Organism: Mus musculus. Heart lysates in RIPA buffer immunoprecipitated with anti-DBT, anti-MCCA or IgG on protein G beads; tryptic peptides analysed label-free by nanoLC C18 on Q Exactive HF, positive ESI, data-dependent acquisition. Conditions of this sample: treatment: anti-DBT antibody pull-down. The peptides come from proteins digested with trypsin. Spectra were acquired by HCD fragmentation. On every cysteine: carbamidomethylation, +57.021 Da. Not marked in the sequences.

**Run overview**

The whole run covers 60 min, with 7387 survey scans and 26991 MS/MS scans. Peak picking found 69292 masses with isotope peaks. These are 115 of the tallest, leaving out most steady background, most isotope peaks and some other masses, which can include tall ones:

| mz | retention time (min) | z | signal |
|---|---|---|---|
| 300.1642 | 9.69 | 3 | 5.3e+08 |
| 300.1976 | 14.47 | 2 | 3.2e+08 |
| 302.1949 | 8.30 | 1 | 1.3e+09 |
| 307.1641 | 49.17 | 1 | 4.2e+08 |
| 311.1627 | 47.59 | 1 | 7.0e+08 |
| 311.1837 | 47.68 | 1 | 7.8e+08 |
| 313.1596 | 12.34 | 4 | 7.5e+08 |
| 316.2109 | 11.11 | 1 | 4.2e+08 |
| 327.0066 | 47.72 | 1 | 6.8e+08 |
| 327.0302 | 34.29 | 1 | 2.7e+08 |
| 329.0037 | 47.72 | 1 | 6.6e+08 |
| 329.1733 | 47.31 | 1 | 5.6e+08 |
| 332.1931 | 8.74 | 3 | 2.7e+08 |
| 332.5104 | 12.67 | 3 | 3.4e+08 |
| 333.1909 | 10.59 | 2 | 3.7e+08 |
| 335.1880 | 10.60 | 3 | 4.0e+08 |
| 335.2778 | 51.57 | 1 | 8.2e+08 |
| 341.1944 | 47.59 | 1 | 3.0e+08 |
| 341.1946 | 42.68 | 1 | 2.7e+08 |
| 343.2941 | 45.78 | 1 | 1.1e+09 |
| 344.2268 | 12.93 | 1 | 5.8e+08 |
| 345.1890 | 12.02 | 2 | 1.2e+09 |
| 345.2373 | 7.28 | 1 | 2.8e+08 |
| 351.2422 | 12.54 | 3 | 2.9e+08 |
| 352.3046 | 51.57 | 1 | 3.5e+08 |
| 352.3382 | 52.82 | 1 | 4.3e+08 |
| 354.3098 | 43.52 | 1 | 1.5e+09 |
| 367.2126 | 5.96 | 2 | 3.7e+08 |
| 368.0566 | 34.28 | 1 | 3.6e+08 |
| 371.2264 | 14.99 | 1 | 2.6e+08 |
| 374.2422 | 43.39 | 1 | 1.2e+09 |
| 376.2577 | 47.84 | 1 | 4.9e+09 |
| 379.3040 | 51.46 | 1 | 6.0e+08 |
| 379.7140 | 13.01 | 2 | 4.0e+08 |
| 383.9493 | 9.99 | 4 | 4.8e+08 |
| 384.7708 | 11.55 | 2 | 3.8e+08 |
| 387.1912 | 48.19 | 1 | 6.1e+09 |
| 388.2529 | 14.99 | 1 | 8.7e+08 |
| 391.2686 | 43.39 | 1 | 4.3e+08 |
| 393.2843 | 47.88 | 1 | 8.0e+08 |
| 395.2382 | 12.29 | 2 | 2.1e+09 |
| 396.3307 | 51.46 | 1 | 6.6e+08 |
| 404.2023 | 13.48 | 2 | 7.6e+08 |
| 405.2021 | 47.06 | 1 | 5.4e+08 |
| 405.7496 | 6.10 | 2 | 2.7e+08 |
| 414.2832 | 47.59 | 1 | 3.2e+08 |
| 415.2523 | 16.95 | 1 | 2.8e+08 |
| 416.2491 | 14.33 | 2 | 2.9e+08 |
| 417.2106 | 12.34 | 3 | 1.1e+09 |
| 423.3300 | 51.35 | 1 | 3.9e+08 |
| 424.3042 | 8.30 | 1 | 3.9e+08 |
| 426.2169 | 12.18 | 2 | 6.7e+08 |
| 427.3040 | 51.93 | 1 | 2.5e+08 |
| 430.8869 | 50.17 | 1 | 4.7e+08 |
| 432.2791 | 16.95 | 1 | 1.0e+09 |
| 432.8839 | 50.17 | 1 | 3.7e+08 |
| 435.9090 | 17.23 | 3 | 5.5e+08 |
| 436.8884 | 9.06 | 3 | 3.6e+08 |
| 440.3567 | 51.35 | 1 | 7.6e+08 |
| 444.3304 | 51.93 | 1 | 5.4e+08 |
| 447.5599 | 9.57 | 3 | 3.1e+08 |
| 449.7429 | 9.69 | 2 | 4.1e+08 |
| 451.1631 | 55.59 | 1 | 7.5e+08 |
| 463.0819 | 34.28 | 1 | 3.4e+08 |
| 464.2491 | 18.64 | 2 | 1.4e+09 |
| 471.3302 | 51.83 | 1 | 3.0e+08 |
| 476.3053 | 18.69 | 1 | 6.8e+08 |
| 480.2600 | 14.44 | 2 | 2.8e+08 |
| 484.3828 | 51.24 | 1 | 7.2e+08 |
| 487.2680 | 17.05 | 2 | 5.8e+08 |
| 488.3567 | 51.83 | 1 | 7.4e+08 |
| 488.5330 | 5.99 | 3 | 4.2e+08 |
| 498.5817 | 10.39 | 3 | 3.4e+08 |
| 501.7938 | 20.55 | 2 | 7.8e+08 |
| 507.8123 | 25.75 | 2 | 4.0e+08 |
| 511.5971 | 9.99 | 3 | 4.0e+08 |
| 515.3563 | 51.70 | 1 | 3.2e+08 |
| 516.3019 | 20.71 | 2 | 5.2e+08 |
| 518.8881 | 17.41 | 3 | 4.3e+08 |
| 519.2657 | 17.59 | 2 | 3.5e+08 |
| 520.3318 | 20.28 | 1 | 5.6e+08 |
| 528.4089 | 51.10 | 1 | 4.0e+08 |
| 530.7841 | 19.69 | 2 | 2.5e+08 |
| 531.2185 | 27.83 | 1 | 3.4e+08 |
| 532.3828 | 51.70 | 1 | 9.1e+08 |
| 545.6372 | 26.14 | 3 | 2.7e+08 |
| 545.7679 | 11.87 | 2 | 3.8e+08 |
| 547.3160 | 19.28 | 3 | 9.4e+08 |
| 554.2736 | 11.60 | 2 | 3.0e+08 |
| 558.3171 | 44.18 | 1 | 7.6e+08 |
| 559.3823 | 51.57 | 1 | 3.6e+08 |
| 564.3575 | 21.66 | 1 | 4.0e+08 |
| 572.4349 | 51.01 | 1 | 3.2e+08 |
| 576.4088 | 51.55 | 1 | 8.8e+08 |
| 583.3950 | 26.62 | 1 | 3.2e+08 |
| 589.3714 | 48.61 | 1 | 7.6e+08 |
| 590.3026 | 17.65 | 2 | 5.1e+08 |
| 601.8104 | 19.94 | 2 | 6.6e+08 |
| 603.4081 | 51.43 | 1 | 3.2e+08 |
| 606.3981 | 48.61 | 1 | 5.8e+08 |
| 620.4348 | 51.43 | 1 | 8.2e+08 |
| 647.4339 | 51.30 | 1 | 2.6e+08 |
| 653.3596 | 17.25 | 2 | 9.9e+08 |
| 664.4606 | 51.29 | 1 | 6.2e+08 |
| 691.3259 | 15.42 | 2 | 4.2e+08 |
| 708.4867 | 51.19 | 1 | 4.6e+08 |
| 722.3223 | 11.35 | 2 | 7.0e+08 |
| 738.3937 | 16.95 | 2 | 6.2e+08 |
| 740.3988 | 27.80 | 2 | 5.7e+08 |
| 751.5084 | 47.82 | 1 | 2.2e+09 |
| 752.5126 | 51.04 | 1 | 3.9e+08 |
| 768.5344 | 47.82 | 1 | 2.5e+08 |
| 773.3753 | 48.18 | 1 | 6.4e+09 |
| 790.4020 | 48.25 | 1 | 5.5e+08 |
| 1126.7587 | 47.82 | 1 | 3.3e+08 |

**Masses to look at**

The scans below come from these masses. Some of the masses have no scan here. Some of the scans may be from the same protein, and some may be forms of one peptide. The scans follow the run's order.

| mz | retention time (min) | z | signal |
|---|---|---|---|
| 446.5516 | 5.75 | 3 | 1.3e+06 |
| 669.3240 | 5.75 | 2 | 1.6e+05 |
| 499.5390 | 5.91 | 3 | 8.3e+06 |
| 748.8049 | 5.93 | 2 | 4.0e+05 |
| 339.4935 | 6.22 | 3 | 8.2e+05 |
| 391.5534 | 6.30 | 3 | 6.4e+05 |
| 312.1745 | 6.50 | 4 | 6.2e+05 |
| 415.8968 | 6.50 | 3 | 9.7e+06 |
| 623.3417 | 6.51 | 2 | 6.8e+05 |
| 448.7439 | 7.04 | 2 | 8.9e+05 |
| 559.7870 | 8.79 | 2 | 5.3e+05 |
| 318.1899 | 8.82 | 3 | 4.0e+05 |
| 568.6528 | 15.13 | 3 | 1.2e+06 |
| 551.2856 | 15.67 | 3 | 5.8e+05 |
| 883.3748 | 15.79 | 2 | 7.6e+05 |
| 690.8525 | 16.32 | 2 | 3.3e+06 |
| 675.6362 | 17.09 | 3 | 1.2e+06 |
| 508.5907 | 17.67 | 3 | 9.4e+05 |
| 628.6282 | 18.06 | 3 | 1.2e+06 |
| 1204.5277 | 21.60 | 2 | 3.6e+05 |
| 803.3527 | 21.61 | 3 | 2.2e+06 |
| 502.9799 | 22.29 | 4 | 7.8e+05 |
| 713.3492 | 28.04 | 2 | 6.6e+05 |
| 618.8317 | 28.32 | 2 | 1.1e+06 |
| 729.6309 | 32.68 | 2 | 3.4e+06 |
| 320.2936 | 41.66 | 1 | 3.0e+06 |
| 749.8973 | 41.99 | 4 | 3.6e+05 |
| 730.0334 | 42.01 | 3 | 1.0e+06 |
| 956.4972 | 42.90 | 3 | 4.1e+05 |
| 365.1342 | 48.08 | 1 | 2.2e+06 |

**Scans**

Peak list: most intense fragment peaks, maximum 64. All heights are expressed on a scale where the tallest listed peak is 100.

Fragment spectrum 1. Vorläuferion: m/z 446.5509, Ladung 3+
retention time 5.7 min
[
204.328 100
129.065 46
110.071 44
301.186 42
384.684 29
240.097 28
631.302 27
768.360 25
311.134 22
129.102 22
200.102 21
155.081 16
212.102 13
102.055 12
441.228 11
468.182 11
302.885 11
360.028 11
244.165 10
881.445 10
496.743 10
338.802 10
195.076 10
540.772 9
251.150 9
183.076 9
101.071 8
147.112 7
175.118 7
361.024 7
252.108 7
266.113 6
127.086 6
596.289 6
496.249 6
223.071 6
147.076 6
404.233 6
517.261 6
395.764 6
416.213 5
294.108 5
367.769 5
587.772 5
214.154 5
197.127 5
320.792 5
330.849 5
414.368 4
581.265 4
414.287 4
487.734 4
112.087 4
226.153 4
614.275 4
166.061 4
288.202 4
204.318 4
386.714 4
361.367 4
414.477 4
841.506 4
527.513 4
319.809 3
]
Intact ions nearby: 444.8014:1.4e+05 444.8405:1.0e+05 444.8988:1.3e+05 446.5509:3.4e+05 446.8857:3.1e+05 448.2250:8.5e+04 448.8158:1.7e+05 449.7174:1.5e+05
Sequence: EQAQIHNTDGPK
Probability correct: 0.99
Source protein: Trinucleotide repeat-containing gene 6B protein (Tnrc6b, Q8BKI2)
Fragment annotation: 101.071 = imm Q, 102.055 = a1, 110.071 = imm H, 127.086 = GP-CO internal, 129.102 = y1-H2O, 147.112 = y1, 155.081 = GP internal, 200.102 = QA internal, 226.153 = y2-H2O, 240.097 = b2-H2O, 244.165 = y2, 251.150 = IH internal, 252.108 = HN internal, 301.186 = y3, 311.134 = b3-H2O, 384.684 = y7++, 416.213 = y4, 441.228 = y8++, 468.182 = HNTD internal, 496.249 = y9-H2O++, 496.743 = y9-NH3++, 517.261 = y5, 540.772 = y10++, 596.289 = y11-NH3++, 614.275 = y6-NH3, 631.302 = y6, 768.360 = y7, 881.445 = y8

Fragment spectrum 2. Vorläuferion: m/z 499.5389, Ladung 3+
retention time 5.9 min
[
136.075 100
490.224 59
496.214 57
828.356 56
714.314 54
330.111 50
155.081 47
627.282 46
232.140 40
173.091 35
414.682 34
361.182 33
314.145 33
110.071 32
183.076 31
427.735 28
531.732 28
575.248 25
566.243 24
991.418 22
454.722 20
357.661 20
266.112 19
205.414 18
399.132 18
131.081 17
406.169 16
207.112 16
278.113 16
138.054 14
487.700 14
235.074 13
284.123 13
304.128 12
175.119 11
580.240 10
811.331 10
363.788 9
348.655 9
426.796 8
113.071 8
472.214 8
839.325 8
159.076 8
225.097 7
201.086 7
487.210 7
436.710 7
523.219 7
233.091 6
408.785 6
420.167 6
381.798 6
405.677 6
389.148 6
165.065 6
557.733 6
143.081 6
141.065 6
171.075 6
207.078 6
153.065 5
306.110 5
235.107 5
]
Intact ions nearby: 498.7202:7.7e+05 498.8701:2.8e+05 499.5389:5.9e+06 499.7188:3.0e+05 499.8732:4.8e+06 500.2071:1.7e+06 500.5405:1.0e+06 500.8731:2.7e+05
Sequence: EAM(ox)SAYNSHEEGR
Probability correct: 0.99
Source protein: Glycogen debranching enzyme (Agl, F8VPN4)
Fragment annotation: 110.071 = imm H, 131.081 = SA-CO internal, 136.075 = imm Y, 141.065 = SA-H2O internal, 159.076 = SA internal, 173.091 = a2, 175.119 = y1, 183.076 = b2-H2O, 201.086 = b2, 207.078 = M(ox)S-CO internal, 207.112 = AY-CO internal, 225.097 = SH internal, 232.140 = y2, 235.074 = M(ox)S internal, 235.107 = AY internal, 278.113 = YN internal, 284.123 = b3-CH4SO, 306.110 = AM(ox)S internal, 314.145 = y5++, 330.111 = b3-H2O, 348.655 = y6-H2O++, 357.661 = y6++, 361.182 = y3, 405.677 = y7-H2O++, 406.169 = y7-NH3++, 414.682 = y7++, 472.214 = y4-H2O, 487.210 = y8-H2O++, 487.700 = y8-NH3++, 490.224 = y4, 496.214 = y8++, 523.219 = y9-NH3++, 531.732 = y9++, 566.243 = y10-H2O++, 575.248 = y10++, 627.282 = y5, 714.314 = y6, 811.331 = y7-NH3, 828.356 = y7, 991.418 = y8

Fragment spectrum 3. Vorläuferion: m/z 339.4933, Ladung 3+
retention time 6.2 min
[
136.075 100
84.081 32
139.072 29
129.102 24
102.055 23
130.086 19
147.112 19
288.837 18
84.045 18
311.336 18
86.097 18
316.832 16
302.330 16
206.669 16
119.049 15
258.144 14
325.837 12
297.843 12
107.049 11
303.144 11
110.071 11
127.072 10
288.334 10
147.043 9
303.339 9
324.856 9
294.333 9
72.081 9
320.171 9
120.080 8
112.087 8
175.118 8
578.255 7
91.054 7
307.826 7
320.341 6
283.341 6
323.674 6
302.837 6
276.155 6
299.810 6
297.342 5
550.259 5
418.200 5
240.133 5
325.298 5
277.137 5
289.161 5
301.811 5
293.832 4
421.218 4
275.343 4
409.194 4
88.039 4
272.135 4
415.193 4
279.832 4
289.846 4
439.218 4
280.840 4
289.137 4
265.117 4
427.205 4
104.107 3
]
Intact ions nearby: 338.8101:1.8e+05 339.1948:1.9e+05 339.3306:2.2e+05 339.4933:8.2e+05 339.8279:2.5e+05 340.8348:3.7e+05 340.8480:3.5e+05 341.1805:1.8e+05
Sequence: YREEYEK
Probability correct: 0.99
Source protein: Nebulette (Nebl, B7ZCI2)
Fragment annotation: 84.045 = imm E-H2O, 84.081 = imm K-NH3, 102.055 = imm E, 112.087 = imm R-NH3, 129.102 = y1-H2O, 130.086 = y1-NH3, 136.075 = imm Y, 147.112 = y1, 258.144 = y2-H2O, 276.155 = y2, 303.144 = b2-NH3, 320.171 = b2, 415.193 = REE internal, 418.200 = y6-H2O++, 421.218 = a3, 427.205 = y6++, 439.218 = y3, 550.259 = a4, 578.255 = b4

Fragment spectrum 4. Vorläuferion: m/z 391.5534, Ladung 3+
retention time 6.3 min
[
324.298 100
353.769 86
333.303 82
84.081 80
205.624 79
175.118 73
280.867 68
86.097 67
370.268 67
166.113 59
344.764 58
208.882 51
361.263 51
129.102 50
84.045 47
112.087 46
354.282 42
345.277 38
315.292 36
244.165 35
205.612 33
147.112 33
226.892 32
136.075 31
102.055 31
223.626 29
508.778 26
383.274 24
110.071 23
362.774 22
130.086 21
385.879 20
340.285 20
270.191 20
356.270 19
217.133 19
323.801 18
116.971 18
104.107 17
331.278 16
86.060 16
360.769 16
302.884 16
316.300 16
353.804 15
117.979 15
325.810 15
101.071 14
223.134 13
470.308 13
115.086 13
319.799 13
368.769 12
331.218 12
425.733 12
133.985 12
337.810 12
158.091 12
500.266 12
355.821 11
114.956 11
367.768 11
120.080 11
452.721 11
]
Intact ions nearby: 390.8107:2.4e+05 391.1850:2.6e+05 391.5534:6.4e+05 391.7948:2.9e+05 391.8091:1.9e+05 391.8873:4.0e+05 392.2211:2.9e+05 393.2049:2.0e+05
Sequence: RLLSQEN(deam)RR
Probability correct: 0.85
Next best: RLLSQ(deam)ENRR, probability 0.15
Source protein: Glycogen debranching enzyme (Agl, F8VPN4)
Fragment annotation (top candidate): 84.045 = imm E-H2O, 86.097 = imm L/I, 101.071 = imm Q, 102.055 = imm E, 112.087 = imm R-NH3, 158.091 = y1-NH3, 166.113 = y2++, 175.118 = y1, 223.626 = y3++, 270.191 = b2, 331.218 = y2, 383.274 = b3, 385.879 = precursor-NH3+++, 470.308 = b4, 500.266 = y8-NH3++, 508.778 = y8++

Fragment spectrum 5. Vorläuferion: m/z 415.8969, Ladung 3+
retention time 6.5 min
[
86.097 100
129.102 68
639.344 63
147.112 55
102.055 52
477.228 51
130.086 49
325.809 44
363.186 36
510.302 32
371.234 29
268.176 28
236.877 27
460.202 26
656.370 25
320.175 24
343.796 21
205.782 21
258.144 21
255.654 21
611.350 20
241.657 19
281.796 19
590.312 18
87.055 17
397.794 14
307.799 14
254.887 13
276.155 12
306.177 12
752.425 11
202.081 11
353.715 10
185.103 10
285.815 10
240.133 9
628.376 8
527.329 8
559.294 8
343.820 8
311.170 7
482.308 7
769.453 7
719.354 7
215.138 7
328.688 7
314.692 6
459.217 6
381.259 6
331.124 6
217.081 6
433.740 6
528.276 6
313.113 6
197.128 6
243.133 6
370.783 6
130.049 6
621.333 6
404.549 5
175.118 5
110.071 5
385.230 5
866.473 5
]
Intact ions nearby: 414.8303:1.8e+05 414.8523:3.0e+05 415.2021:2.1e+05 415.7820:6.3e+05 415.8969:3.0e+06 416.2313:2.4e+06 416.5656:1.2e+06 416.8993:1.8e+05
Sequence: KRLEELNSEK
Probability correct: 0.99
Source protein: Glycogen debranching enzyme (Agl, F8VPN4)
Fragment annotation: 86.097 = imm L/I, 87.055 = imm N, 102.055 = imm E, 129.102 = y1-H2O, 130.086 = y1-NH3, 147.112 = y1, 202.081 = NS internal, 215.138 = LE-CO internal, 217.081 = SE internal, 243.133 = LE internal, 255.654 = b4-NH3++, 258.144 = y2-H2O, 268.176 = b2-NH3, 276.155 = y2, 313.113 = NSE-H2O internal, 320.175 = b5-NH3++, 328.688 = b5++, 331.124 = NSE internal, 363.186 = y3, 381.259 = b3-NH3, 385.230 = b6++, 433.740 = b7-NH3++, 459.217 = y4-H2O, 460.202 = y4-NH3, 477.228 = y4, 510.302 = b4-NH3, 527.329 = b4, 528.276 = RLEE internal, 559.294 = y9++, 590.312 = y5, 628.376 = a5, 639.344 = b5-NH3, 656.370 = b5, 719.354 = y6, 752.425 = b6-NH3, 769.453 = b6, 866.473 = b7-NH3

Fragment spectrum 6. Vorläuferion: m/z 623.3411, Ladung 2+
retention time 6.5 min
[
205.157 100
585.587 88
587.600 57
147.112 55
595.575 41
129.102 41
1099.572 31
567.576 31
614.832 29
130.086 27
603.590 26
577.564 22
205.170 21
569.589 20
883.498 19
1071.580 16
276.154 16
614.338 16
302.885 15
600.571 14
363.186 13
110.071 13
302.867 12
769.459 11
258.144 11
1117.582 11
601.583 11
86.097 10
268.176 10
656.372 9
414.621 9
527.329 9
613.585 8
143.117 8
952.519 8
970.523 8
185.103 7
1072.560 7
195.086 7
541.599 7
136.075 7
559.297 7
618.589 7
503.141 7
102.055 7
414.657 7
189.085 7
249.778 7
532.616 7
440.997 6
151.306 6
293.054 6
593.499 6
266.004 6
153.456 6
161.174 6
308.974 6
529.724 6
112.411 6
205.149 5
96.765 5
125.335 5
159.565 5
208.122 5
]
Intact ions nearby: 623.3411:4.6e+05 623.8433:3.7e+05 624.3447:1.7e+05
The same neutral mass as scan 5, in a different charge state and at about the same time. Recurring here: scan 5's b4, b5, b6, y1, y2, y3 and y9++.
Sequence: KRLEELNSEK
Probability correct: 0.99
Source protein: Glycogen debranching enzyme (Agl, F8VPN4)
Fragment annotation: 86.097 = imm L/I, 102.055 = imm E, 129.102 = y1-H2O, 130.086 = y1-NH3, 147.112 = y1, 258.144 = y2-H2O, 268.176 = b2-NH3, 276.154 = y2, 363.186 = y3, 527.329 = b4, 559.297 = y9++, 614.338 = precursor-H2O++, 614.832 = precursor-NH3++, 656.372 = b5, 769.459 = b6, 883.498 = b7, 952.519 = b8-H2O, 970.523 = b8, 1071.580 = a9, 1099.572 = b9, 1117.582 = y9

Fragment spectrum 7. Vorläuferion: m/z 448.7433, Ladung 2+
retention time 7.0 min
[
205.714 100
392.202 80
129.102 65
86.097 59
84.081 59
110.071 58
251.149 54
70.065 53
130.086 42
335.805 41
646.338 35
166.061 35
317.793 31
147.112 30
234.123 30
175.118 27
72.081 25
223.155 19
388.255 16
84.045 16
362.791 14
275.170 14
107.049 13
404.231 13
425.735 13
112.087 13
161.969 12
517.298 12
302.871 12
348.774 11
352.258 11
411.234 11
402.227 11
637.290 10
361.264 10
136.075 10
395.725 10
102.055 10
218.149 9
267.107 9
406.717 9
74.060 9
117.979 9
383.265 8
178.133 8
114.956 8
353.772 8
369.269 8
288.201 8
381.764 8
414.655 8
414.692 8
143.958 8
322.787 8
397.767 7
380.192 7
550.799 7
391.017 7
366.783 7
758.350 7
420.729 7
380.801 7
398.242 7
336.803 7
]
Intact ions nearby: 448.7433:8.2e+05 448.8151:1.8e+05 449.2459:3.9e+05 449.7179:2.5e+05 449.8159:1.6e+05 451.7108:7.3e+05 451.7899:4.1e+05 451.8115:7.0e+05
Sequence: LHQ(deam)ELGAK
Probability correct: 0.99
Source protein: Glycogen debranching enzyme (Agl, F8VPN4)
Fragment annotation: 84.045 = imm E-H2O, 84.081 = imm K-NH3, 86.097 = imm L/I, 102.055 = imm E, 110.071 = imm H, 129.102 = y1-H2O, 130.086 = y1-NH3, 147.112 = y1, 218.149 = y2, 223.155 = a2, 251.149 = b2, 275.170 = y3, 380.192 = b3, 388.255 = y4, 392.202 = y7++, 517.298 = y5, 646.338 = y6

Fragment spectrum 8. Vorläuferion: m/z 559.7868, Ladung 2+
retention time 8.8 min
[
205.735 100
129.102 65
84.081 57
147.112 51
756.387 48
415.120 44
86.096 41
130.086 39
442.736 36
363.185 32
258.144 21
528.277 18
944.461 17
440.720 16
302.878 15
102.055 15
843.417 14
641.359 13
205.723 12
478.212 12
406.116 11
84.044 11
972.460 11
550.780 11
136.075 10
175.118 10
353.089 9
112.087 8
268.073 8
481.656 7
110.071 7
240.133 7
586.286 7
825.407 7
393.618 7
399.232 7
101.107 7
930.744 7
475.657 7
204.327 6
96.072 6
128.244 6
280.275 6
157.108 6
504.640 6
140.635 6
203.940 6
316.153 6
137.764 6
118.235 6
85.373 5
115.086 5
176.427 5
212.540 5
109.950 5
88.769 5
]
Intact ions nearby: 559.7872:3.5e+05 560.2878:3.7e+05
Against scan 6, this peptide measures about 127.11 Da lighter. The peaks in common include scan 6's y1 and y3. Shifted by that mass: that scan's b7 to 756.387 (b6 here), b8 to 843.417 (b7 here), b9 to 972.460 (b8 here).
Sequence: RLEELN(deam)SEK
Probability correct: 0.99
Source protein: Glycogen debranching enzyme (Agl, F8VPN4)
Fragment annotation: 84.044 = imm E-H2O, 84.081 = imm K-NH3, 86.096 = imm L/I, 101.107 = imm K, 102.055 = imm E, 112.087 = imm R-NH3, 129.102 = y1-H2O, 130.086 = y1-NH3, 147.112 = y1, 258.144 = y2-H2O, 363.185 = y3, 399.232 = b3, 478.212 = y4, 528.277 = b4, 550.780 = precursor-H2O++, 641.359 = b5, 756.387 = b6, 825.407 = b7-H2O, 843.417 = b7, 944.461 = y8-H2O, 972.460 = b8

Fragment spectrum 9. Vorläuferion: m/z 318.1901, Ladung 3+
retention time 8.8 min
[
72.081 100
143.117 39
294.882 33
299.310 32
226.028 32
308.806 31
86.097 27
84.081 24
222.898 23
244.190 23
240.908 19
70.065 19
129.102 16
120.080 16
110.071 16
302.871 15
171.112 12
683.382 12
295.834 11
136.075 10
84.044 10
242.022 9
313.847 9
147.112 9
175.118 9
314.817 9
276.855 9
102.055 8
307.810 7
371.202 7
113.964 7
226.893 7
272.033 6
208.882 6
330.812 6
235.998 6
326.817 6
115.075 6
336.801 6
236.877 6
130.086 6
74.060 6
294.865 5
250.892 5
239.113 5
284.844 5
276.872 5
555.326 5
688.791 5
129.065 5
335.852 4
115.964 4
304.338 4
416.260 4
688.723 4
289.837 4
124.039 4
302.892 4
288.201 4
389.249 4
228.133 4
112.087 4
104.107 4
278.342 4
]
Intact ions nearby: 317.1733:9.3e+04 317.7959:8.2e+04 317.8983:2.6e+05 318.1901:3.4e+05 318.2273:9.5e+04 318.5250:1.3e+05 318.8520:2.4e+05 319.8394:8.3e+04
Sequence: VAVGAALHSK
Probability correct: 0.90
Source protein: Protein transport protein Sec31B (Sec31b, Q3TZ89)
Fragment annotation: 72.081 = imm V, 74.060 = y1++, 84.081 = imm K-NH3, 86.097 = imm L/I, 110.071 = imm H, 129.102 = y1-H2O, 130.086 = y1-NH3, 143.117 = a2, 147.112 = y1, 171.112 = b2, 228.133 = AVG internal, 371.202 = y3, 555.326 = y5, 683.382 = y7

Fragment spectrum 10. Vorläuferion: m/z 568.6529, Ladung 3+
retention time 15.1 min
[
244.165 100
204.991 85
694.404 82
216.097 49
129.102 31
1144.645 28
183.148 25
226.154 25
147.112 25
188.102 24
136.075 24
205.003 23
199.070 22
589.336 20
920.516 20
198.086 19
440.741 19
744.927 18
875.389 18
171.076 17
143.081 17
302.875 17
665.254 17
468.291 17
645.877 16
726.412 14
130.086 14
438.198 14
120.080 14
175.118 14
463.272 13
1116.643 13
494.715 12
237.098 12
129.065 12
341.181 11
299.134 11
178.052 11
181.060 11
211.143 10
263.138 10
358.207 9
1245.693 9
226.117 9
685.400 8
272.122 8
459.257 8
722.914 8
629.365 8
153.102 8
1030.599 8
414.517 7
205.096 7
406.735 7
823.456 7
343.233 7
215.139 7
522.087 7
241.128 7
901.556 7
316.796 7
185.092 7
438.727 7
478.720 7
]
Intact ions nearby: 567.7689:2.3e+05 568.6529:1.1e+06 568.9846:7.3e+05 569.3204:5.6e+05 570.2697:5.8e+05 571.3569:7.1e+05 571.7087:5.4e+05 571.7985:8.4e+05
Sequence: NTTPLTRPPPGLTNPK
Probability correct: 0.99
Source protein: Trinucleotide repeat-containing gene 6B protein (Tnrc6b, Q8BKI2)
Fragment annotation: 129.102 = y1-H2O, 130.086 = y1-NH3, 147.112 = y1, 183.148 = PL-CO internal, 188.102 = a2, 198.086 = b2-H2O, 199.070 = b2-NH3, 211.143 = PL internal, 215.139 = LT internal, 216.097 = b2, 226.154 = y2-H2O, 244.165 = y2, 299.134 = b3-H2O, 341.181 = y3-NH3, 358.207 = y3, 459.257 = y4, 463.272 = y13+++, 468.291 = PLTR internal, 589.336 = y11++, 629.365 = y6, 645.877 = y12++, 685.400 = y13-H2O++, 694.404 = y13++, 726.412 = y7, 744.927 = y14++, 823.456 = y8, 920.516 = y9, 1245.693 = b12

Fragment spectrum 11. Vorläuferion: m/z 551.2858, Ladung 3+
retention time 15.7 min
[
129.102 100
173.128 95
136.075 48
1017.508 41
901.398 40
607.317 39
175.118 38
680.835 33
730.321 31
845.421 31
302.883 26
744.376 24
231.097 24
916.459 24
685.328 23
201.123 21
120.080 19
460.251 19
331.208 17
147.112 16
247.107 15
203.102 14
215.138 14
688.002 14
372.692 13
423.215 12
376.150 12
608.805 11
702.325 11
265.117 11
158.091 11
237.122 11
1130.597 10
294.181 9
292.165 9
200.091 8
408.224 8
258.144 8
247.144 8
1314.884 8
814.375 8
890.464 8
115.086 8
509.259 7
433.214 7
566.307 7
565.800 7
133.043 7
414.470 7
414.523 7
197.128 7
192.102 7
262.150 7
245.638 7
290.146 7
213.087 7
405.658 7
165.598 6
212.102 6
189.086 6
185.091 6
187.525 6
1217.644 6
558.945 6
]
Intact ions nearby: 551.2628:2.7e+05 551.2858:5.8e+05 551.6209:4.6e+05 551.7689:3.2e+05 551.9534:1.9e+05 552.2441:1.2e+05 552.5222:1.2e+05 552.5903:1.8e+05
Sequence: KYTEITATHFQ(deam)GVR
Probability correct: 0.99
Source protein: Glycogen debranching enzyme (Agl, F8VPN4)
Fragment annotation: 120.080 = imm F, 136.075 = imm Y, 158.091 = y1-NH3, 175.118 = y1, 292.165 = b2, 331.208 = y3, 372.692 = y6++, 423.215 = y7++, 460.251 = y4, 509.259 = y9++, 565.800 = y10++, 607.317 = y5, 744.376 = y6, 845.421 = y7, 890.464 = b8-H2O, 916.459 = y8, 1017.508 = y9, 1130.597 = y10

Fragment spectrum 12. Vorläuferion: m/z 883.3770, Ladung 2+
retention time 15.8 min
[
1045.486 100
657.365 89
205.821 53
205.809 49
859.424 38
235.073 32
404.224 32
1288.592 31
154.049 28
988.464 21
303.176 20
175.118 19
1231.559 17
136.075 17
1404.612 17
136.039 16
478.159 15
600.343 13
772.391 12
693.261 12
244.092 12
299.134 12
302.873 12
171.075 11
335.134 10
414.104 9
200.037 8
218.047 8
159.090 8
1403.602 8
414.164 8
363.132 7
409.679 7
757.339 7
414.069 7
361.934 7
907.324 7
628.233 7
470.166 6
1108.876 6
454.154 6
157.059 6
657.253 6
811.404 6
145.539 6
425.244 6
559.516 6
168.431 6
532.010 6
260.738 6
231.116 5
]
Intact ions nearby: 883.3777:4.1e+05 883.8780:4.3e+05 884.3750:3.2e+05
Sequence: SM(ox)QDGWGESDGPVTGAR
Probability correct: 0.99
Source protein: Trinucleotide repeat-containing gene 6B protein (Tnrc6b, Q8BKI2)
Fragment annotation: 159.090 = imm W, 171.075 = b2-CH4SO, 175.118 = y1, 235.073 = b2, 244.092 = QD internal, 299.134 = b3-CH4SO, 303.176 = y3, 335.134 = a3, 363.132 = b3, 404.224 = y4, 478.159 = b4, 600.343 = y6, 657.365 = y7, 757.339 = y15-H2O++, 772.391 = y8, 859.424 = y9, 907.324 = b8, 988.464 = y10, 1045.486 = y11, 1231.559 = y12, 1288.592 = y13, 1403.602 = y14

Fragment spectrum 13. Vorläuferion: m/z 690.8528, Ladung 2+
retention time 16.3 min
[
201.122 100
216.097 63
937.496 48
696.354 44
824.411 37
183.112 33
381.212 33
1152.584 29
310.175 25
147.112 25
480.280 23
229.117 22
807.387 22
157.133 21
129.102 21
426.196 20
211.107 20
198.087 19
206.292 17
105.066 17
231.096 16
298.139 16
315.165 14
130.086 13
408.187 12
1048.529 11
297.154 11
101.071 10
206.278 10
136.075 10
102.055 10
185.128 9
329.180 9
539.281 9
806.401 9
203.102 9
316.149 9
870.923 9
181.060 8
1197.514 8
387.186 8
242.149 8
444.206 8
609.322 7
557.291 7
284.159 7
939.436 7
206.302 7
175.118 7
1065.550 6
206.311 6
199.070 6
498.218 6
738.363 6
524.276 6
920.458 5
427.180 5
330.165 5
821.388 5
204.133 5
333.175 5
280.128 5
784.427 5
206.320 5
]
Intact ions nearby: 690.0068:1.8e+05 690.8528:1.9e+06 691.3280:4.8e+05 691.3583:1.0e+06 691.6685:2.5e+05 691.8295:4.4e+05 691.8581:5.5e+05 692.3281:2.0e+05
Sequence: EVSQLQSEVAYK
Probability correct: 0.99
Source protein: Nebulette (Nebl, B7ZCI2)
Fragment annotation: 101.071 = imm Q, 102.055 = a1, 129.102 = y1-H2O, 130.086 = y1-NH3, 136.075 = imm Y, 147.112 = y1, 198.087 = SQ-H2O internal, 201.122 = a2, 211.107 = b2-H2O, 216.097 = SQ internal, 229.117 = b2, 242.149 = QL internal, 297.154 = VSQ-H2O internal, 298.139 = b3-H2O, 310.175 = y2, 315.165 = VSQ internal, 316.149 = b3, 329.180 = SQL internal, 381.212 = y3, 387.186 = SEVA internal, 426.196 = b4-H2O, 427.180 = b4-NH3, 444.206 = b4, 480.280 = y4, 524.276 = y9-H2O++, 539.281 = b5-H2O, 557.291 = b5, 609.322 = y5, 696.354 = y6, 806.401 = y7-H2O, 807.387 = y7-NH3, 824.411 = y7, 937.496 = y8, 1048.529 = y9-NH3, 1065.550 = y9, 1152.584 = y10

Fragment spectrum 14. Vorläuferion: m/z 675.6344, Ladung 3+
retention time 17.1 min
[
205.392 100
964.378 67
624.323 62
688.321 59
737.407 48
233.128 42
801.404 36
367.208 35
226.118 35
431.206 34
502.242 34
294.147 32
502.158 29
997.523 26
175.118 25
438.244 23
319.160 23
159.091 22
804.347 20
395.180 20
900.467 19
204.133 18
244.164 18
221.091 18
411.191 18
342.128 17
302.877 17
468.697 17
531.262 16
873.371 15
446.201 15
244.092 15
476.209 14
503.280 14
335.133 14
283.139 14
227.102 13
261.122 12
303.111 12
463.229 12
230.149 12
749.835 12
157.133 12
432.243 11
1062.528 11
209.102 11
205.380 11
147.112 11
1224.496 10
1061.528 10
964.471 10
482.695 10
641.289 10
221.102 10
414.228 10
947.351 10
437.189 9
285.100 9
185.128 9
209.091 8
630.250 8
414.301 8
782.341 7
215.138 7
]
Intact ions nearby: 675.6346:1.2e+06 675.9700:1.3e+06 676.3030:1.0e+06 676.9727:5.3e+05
Sequence: YGNKPEDCPYLWAHM(ox)K
Probability correct: 0.99
Source protein: Glycogen debranching enzyme (Agl, F8VPN4)
Fragment annotation: 147.112 = y1, 159.091 = imm W, 221.091 = b2, 230.149 = y2-CH4SO, 294.147 = y2, 335.133 = b3, 342.128 = PED internal, 367.208 = y3-CH4SO, 395.180 = WAH internal, 431.206 = y3, 438.244 = y4-CH4SO, 446.201 = b4-NH3, 463.229 = b4, 482.695 = b8++, 502.158 = PEDC internal, 502.242 = y4, 531.262 = y8++, 624.323 = y5-CH4SO, 688.321 = y5, 737.407 = y6-CH4SO, 801.404 = y6, 804.347 = b7, 900.467 = y7-CH4SO, 947.351 = b8-NH3, 964.378 = b8, 964.471 = y7, 997.523 = y8-CH4SO, 1061.528 = y8, 1062.528 = y8 isotope, 1224.496 = b10

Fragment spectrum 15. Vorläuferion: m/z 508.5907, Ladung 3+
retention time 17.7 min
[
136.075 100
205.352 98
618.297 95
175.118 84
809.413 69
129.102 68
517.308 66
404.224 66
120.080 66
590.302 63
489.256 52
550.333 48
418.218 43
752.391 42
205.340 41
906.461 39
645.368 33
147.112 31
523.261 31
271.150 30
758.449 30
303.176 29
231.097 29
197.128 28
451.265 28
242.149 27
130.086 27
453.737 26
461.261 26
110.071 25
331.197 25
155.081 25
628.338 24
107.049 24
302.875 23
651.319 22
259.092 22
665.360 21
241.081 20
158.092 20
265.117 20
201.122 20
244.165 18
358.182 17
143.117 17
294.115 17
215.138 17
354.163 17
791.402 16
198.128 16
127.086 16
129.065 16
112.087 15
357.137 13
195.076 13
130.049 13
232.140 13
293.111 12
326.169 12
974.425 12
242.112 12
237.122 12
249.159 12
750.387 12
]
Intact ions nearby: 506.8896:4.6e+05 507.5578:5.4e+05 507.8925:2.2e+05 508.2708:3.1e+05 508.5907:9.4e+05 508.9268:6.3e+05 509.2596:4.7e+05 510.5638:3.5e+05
Sequence: RNFAEPGSDVYLR
Probability correct: 0.99
Source protein: Glycogen debranching enzyme (Agl, F8VPN4)
Fragment annotation: 112.087 = imm R-NH3, 120.080 = imm F, 136.075 = imm Y, 158.092 = y1-NH3, 175.118 = y1, 242.112 = PGS internal, 271.150 = b2, 357.137 = PGSD internal, 358.182 = b6++, 418.218 = b3, 451.265 = y3, 453.737 = y8++, 461.261 = a4, 489.256 = b4, 550.333 = y4, 590.302 = a5, 618.297 = b5, 665.360 = y5, 752.391 = y6, 791.402 = y7-H2O, 809.413 = y7, 906.461 = y8, 974.425 = b9

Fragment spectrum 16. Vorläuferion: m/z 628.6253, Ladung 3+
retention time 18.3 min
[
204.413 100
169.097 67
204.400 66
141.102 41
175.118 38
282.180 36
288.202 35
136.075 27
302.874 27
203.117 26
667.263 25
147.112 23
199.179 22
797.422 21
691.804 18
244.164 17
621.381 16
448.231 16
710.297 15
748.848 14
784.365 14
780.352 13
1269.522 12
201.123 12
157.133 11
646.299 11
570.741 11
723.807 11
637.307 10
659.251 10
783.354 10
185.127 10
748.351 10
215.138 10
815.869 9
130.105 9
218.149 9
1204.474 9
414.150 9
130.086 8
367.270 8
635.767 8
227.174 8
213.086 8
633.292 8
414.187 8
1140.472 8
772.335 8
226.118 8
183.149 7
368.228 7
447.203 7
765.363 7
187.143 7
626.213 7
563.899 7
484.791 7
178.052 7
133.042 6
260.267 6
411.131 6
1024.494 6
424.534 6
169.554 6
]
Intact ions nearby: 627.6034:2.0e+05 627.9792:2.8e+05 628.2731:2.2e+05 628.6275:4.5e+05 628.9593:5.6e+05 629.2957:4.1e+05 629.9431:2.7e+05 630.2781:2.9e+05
Sequence: GVPALIENDQHM(ox)N(deam)CIR
Probability correct: 0.95
Source protein: Glycogen debranching enzyme (Agl, F8VPN4)
Fragment annotation: 133.042 = imm C(cam), 175.118 = y1, 288.202 = y2, 448.231 = y3, 646.299 = y5-CH4SO, 667.263 = y10++, 691.804 = y11-CH4SO++, 710.297 = y5, 723.807 = y11++, 748.351 = y12-CH4SO++, 748.848 = y12-CH4SO++ isotope, 780.352 = y12++, 783.354 = y6-CH4SO, 815.869 = y13++, 1204.474 = y9, 1269.522 = y10-CH4SO

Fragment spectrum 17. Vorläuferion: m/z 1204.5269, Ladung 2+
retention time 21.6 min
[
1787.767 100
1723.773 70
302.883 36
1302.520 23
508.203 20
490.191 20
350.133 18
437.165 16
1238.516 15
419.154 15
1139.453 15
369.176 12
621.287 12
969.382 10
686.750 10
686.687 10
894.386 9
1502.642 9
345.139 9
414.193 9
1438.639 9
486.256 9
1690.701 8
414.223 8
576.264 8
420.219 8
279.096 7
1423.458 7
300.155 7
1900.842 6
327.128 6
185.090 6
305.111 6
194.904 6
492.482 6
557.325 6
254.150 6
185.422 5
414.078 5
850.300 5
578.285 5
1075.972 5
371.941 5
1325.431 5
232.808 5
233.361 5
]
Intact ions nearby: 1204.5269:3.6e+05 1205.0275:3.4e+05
Sequence: SAYDALPSTTVVSM(ox)ACCASGSTR
Probability correct: 0.90
Source protein: Glycogen debranching enzyme (Agl, F8VPN4)
Fragment annotation: 185.090 = PS internal, 279.096 = YD internal, 300.155 = DAL internal, 350.133 = AYD internal, 419.154 = b4-H2O, 420.219 = y4, 437.165 = b4, 486.256 = PSTTV internal, 490.191 = b5-H2O, 508.203 = b5, 578.285 = y6, 621.287 = b6, 894.386 = y17++, 969.382 = y9, 1139.453 = y11-CH4SO, 1238.516 = y12-CH4SO, 1302.520 = y12, 1438.639 = y14-CH4SO, 1502.642 = y14, 1690.701 = y16, 1723.773 = y17-CH4SO, 1787.767 = y17, 1900.842 = y18

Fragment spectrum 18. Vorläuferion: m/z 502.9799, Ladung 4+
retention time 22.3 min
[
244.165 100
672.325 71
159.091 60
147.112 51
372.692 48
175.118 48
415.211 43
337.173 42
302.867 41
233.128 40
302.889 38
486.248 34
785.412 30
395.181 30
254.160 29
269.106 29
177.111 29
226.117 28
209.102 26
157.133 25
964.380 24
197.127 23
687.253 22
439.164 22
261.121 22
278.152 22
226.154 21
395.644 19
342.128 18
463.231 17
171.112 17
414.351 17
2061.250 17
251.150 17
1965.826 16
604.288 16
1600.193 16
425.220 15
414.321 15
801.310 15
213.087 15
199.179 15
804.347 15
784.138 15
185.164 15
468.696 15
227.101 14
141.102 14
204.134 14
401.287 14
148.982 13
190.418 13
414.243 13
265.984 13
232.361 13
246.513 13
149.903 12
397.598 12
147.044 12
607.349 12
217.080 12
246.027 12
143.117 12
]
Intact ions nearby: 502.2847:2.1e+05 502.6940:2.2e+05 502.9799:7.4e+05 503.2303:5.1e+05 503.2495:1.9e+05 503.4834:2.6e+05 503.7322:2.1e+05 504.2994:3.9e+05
Compared with scan 14, the neutral mass is about 15.99 Da lighter. Shared peaks include scan 14's b4, b7, b8 and y1. Shifted by that mass: that scan's y2 to 278.152, y3 to 415.211, y4 to 486.248, y5 to 672.325, y6 to 785.412.
Sequence: YGNKPEDCPYLWAHMK
Probability correct: 0.99
Source protein: Glycogen debranching enzyme (Agl, F8VPN4)
Fragment annotation: 147.112 = y1, 159.091 = imm W, 278.152 = y2, 342.128 = PED internal, 395.181 = WAH internal, 415.211 = y3, 463.231 = b4, 486.248 = y4, 672.325 = y5, 785.412 = y6, 804.347 = b7, 964.380 = b8

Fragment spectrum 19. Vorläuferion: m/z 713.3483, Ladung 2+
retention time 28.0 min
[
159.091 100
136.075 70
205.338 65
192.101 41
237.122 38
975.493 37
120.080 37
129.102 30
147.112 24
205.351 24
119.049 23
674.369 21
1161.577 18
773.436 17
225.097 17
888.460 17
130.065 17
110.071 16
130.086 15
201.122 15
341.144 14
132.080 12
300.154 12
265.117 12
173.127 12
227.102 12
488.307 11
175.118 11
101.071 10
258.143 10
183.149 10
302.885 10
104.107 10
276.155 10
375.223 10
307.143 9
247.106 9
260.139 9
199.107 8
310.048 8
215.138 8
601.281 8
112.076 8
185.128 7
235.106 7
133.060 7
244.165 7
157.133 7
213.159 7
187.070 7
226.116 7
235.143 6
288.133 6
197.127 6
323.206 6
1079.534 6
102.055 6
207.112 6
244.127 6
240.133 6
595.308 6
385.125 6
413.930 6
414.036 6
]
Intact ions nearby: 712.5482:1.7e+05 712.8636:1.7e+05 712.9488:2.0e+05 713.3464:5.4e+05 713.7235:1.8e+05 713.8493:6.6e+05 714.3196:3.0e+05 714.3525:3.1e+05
Sequence: YTWSDVGQ(deam)LVEK
Probability correct: 0.98
Source protein: Glycogen debranching enzyme (Agl, F8VPN4)
Fragment annotation: 102.055 = imm E, 129.102 = y1-H2O, 130.086 = y1-NH3, 136.075 = imm Y, 147.112 = y1, 159.091 = imm W, 187.070 = GQ(deam) internal, 213.159 = LV internal, 237.122 = a2, 247.106 = b2-H2O, 258.143 = y2-H2O, 260.139 = TW-CO internal, 265.117 = b2, 276.155 = y2, 288.133 = TW internal, 300.154 = GQ(deam)L internal, 375.223 = y3, 488.307 = y4, 674.369 = y6, 773.436 = y7, 888.460 = y8, 975.493 = y9, 1161.577 = y10

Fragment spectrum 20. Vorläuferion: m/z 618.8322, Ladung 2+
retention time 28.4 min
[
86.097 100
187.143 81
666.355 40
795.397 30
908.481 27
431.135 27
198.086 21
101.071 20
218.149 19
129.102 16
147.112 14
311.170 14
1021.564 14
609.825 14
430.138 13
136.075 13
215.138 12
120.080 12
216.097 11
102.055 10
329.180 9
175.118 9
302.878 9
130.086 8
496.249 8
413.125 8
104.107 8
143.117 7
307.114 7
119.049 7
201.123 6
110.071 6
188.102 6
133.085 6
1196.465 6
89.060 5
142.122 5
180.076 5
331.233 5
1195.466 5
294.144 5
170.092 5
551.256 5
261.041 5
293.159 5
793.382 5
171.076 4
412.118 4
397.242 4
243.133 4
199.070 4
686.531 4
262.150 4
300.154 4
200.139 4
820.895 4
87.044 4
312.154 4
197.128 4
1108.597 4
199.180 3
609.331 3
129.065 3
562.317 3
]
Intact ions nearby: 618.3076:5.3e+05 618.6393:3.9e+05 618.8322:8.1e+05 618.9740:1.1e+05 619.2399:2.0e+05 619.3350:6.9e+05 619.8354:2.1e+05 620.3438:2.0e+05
Sequence: QSILEGLSFSR
Probability correct: 0.99
Source protein: Constitutive coactivator of PPAR-gamma-like protein 1 (FAM120A, Q6A0A9)
Fragment annotation: 86.097 = imm L/I, 101.071 = a1, 102.055 = imm E, 120.080 = imm F, 175.118 = y1, 188.102 = a2, 198.086 = b2-H2O, 199.070 = b2-NH3, 201.123 = SI internal, 215.138 = LE-CO internal, 216.097 = b2, 243.133 = LE internal, 262.150 = y2, 300.154 = LEG internal, 311.170 = b3-H2O, 312.154 = b3-NH3, 329.180 = b3, 496.249 = y4, 609.331 = y5, 609.825 = precursor-H2O++, 666.355 = y6, 795.397 = y7, 908.481 = y8, 1021.564 = y9, 1108.597 = y10

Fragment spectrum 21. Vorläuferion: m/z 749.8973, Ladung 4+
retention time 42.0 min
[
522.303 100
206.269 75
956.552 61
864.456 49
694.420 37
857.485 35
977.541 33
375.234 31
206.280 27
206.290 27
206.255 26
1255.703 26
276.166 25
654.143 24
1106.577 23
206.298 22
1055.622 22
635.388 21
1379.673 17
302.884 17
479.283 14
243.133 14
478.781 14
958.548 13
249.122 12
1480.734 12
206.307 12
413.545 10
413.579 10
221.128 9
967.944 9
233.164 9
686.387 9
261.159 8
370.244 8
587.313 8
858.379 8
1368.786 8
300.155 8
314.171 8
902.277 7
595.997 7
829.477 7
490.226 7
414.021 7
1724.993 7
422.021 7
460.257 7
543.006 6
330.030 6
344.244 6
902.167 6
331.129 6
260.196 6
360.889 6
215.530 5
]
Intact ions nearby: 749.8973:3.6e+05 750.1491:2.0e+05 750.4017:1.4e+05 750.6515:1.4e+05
Sequence: KLQPNLYVVAELFTGSEELDNIFVTR as its M+1 isotope
Probability correct: 0.99
Source protein: Glycogen debranching enzyme (Agl, F8VPN4)
Fragment annotation: 221.128 = FT-CO internal, 233.164 = LF-CO internal, 243.133 = EL internal, 249.122 = FT internal, 261.159 = LF internal, 276.166 = y2, 300.155 = VAE internal, 314.171 = AEL internal, 370.244 = b3, 375.234 = y3, 478.781 = b8++, 479.283 = b8++ isotope, 490.226 = DNIF internal, 522.303 = y4, 587.313 = PNLYV internal, 635.388 = y5, 686.387 = PNLYVV internal, 694.420 = b6, 857.485 = b7, 864.456 = y7, 956.552 = b8, 977.541 = y8, 1055.622 = b9, 1106.577 = y9, 1255.703 = b11, 1368.786 = b12, 1379.673 = y12, 1480.734 = y13

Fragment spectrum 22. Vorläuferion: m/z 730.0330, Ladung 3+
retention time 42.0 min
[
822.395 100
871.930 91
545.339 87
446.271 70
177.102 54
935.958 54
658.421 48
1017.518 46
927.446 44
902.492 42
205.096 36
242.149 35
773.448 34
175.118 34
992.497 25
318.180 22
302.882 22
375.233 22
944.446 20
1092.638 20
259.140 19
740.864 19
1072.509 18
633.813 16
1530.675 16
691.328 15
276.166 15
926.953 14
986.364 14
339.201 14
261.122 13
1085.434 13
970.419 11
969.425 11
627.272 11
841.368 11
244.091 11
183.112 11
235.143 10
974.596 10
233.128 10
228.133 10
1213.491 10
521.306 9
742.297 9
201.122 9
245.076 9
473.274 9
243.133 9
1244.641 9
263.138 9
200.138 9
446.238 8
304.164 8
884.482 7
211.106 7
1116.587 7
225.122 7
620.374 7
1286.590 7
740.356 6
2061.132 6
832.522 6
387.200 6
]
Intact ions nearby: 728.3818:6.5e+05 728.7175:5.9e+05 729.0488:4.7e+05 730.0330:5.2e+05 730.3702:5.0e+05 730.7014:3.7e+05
Sequence: GFIQVYVDQVDEDIVAVTR with a sodium ion in place of a proton (+21.982 Da); the site is not settled
Probability correct: 0.90
Source protein: Glycogen debranching enzyme (Agl, F8VPN4)
Fragment annotation: 175.118 = y1, 177.102 = a2, 183.112 = VT-H2O internal, 200.138 = QV-CO internal, 201.122 = VT internal, 205.096 = b2, 228.133 = QV internal, 235.143 = VY-CO internal, 242.149 = IQ internal, 245.076 = DE internal, 259.140 = y2-NH3, 263.138 = VY internal, 276.166 = y2, 318.180 = b3, 375.233 = y3, 446.238 = b4, 446.271 = y4, 545.339 = y5, 658.421 = y6, 691.328 = y12++, 740.864 = y13++, 773.448 = y7, 822.395 = y14++, 871.930 = y15++, 884.482 = y8-H2O, 902.492 = y8, 926.953 = y16-H2O++, 927.446 = y16-NH3++, 935.958 = y16++, 944.446 = b8, 992.497 = y17++, 1017.518 = y9, 1072.509 = b9, 1116.587 = y10, 1244.641 = y11, 1286.590 = b11, 1530.675 = b13

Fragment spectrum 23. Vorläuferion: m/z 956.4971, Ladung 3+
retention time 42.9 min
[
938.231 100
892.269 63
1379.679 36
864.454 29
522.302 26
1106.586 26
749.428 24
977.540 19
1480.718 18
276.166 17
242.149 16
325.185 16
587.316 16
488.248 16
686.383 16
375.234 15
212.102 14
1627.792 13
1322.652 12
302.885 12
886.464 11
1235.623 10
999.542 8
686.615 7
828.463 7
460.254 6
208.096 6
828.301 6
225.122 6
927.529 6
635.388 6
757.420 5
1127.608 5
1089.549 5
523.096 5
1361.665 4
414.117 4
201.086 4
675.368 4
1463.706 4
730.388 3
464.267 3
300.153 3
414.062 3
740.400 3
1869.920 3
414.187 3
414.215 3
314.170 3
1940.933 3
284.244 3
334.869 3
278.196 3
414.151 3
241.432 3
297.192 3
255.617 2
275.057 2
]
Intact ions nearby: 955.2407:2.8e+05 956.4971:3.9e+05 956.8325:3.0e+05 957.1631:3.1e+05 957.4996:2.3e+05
Sequence: LQPNLYVVAELFTGSEELDNIFVTR
Probability correct: 0.99
Source protein: Glycogen debranching enzyme (Agl, F8VPN4)
Fragment annotation: 201.086 = AE internal, 212.102 = PN internal, 225.122 = b2-NH3, 242.149 = b2, 276.166 = y2, 300.153 = VAE internal, 314.170 = AEL internal, 325.185 = PNL internal, 375.234 = y3, 488.248 = PNLY internal, 522.302 = y4, 587.316 = PNLYV internal, 635.388 = y5, 686.383 = PNLYVV internal, 749.428 = y6, 828.463 = b7, 864.454 = y7, 927.529 = b8, 977.540 = y8, 1089.549 = y9-NH3, 1106.586 = y9, 1127.608 = b10, 1235.623 = y10, 1322.652 = y11, 1361.665 = y12-H2O, 1379.679 = y12, 1463.706 = y13-NH3, 1480.718 = y13, 1627.792 = y14, 1869.920 = y16

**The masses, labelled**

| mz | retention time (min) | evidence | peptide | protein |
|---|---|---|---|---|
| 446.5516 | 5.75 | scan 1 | EQAQIHNTDGPK | Tnrc6b |
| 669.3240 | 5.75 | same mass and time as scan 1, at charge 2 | EQAQIHNTDGPK | Tnrc6b |
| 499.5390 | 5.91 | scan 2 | EAM(ox)SAYNSHEEGR | Agl |
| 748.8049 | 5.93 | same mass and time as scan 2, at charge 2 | EAM(ox)SAYNSHEEGR | Agl |
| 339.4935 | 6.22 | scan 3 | YREEYEK | Nebl |
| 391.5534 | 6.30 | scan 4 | RLLSQEN(deam)RR (site uncertain) | Agl |
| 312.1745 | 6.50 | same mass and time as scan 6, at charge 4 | KRLEELNSEK | Agl |
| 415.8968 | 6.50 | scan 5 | KRLEELNSEK | Agl |
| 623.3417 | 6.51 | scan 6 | KRLEELNSEK | Agl |
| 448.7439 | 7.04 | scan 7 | LHQ(deam)ELGAK | Agl |
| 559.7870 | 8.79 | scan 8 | RLEELN(deam)SEK | Agl |
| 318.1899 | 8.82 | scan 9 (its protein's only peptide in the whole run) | VAVGAALHSK | Sec31b (rests on one peptide) |
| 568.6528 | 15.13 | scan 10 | NTTPLTRPPPGLTNPK | Tnrc6b |
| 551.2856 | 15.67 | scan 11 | KYTEITATHFQ(deam)GVR | Agl |
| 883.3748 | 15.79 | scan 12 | SM(ox)QDGWGESDGPVTGAR | Tnrc6b |
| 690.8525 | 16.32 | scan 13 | EVSQLQSEVAYK | Nebl |
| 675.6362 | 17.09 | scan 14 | YGNKPEDCPYLWAHM(ox)K | Agl |
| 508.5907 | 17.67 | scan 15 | RNFAEPGSDVYLR | Agl |
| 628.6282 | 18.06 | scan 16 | GVPALIENDQHM(ox)N(deam)CIR | Agl |
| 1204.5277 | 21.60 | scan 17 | SAYDALPSTTVVSM(ox)ACCASGSTR | Agl |
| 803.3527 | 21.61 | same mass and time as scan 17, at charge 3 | SAYDALPSTTVVSM(ox)ACCASGSTR | Agl |
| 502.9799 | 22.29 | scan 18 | YGNKPEDCPYLWAHMK | Agl |
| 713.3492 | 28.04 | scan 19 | YTWSDVGQ(deam)LVEK | Agl |
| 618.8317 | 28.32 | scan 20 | QSILEGLSFSR | FAM120A |
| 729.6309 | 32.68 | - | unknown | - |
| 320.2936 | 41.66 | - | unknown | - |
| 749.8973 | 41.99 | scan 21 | KLQPNLYVVAELFTGSEELDNIFVTR as its M+1 isotope | Agl |
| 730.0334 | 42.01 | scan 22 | GFIQVYVDQVDEDIVAVTR with a sodium ion in place of a proton (+21.982 Da) (unlocalised) | Agl |
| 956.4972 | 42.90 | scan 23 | LQPNLYVVAELFTGSEELDNIFVTR | Agl |
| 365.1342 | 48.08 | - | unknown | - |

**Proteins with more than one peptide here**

- Scans 1, 10 and 12: 3 peptides of Trinucleotide repeat-containing gene 6B protein (Tnrc6b, Q8BKI2). These scans cover residues 400-411, 1026-1042 and 1571-1586 of its 1810 residues.
- Scans 2, 4, 5, 6, 7, 8, 11, 14, 15, 16, 17, 18, 19, 21, 22 and 23: 14 peptides of Glycogen debranching enzyme (Agl, F8VPN4). These scans cover residues 192-203, 270-285, 315-323, 376-385, 469-481, 495-524, 545-570, 579-591, 636-658 and 708-734 of its 1532 residues.
- Scans 3 and 13: 2 peptides of Nebulette (Nebl, B7ZCI2). These scans cover residues 116-127 and 339-345 of its 1014 residues.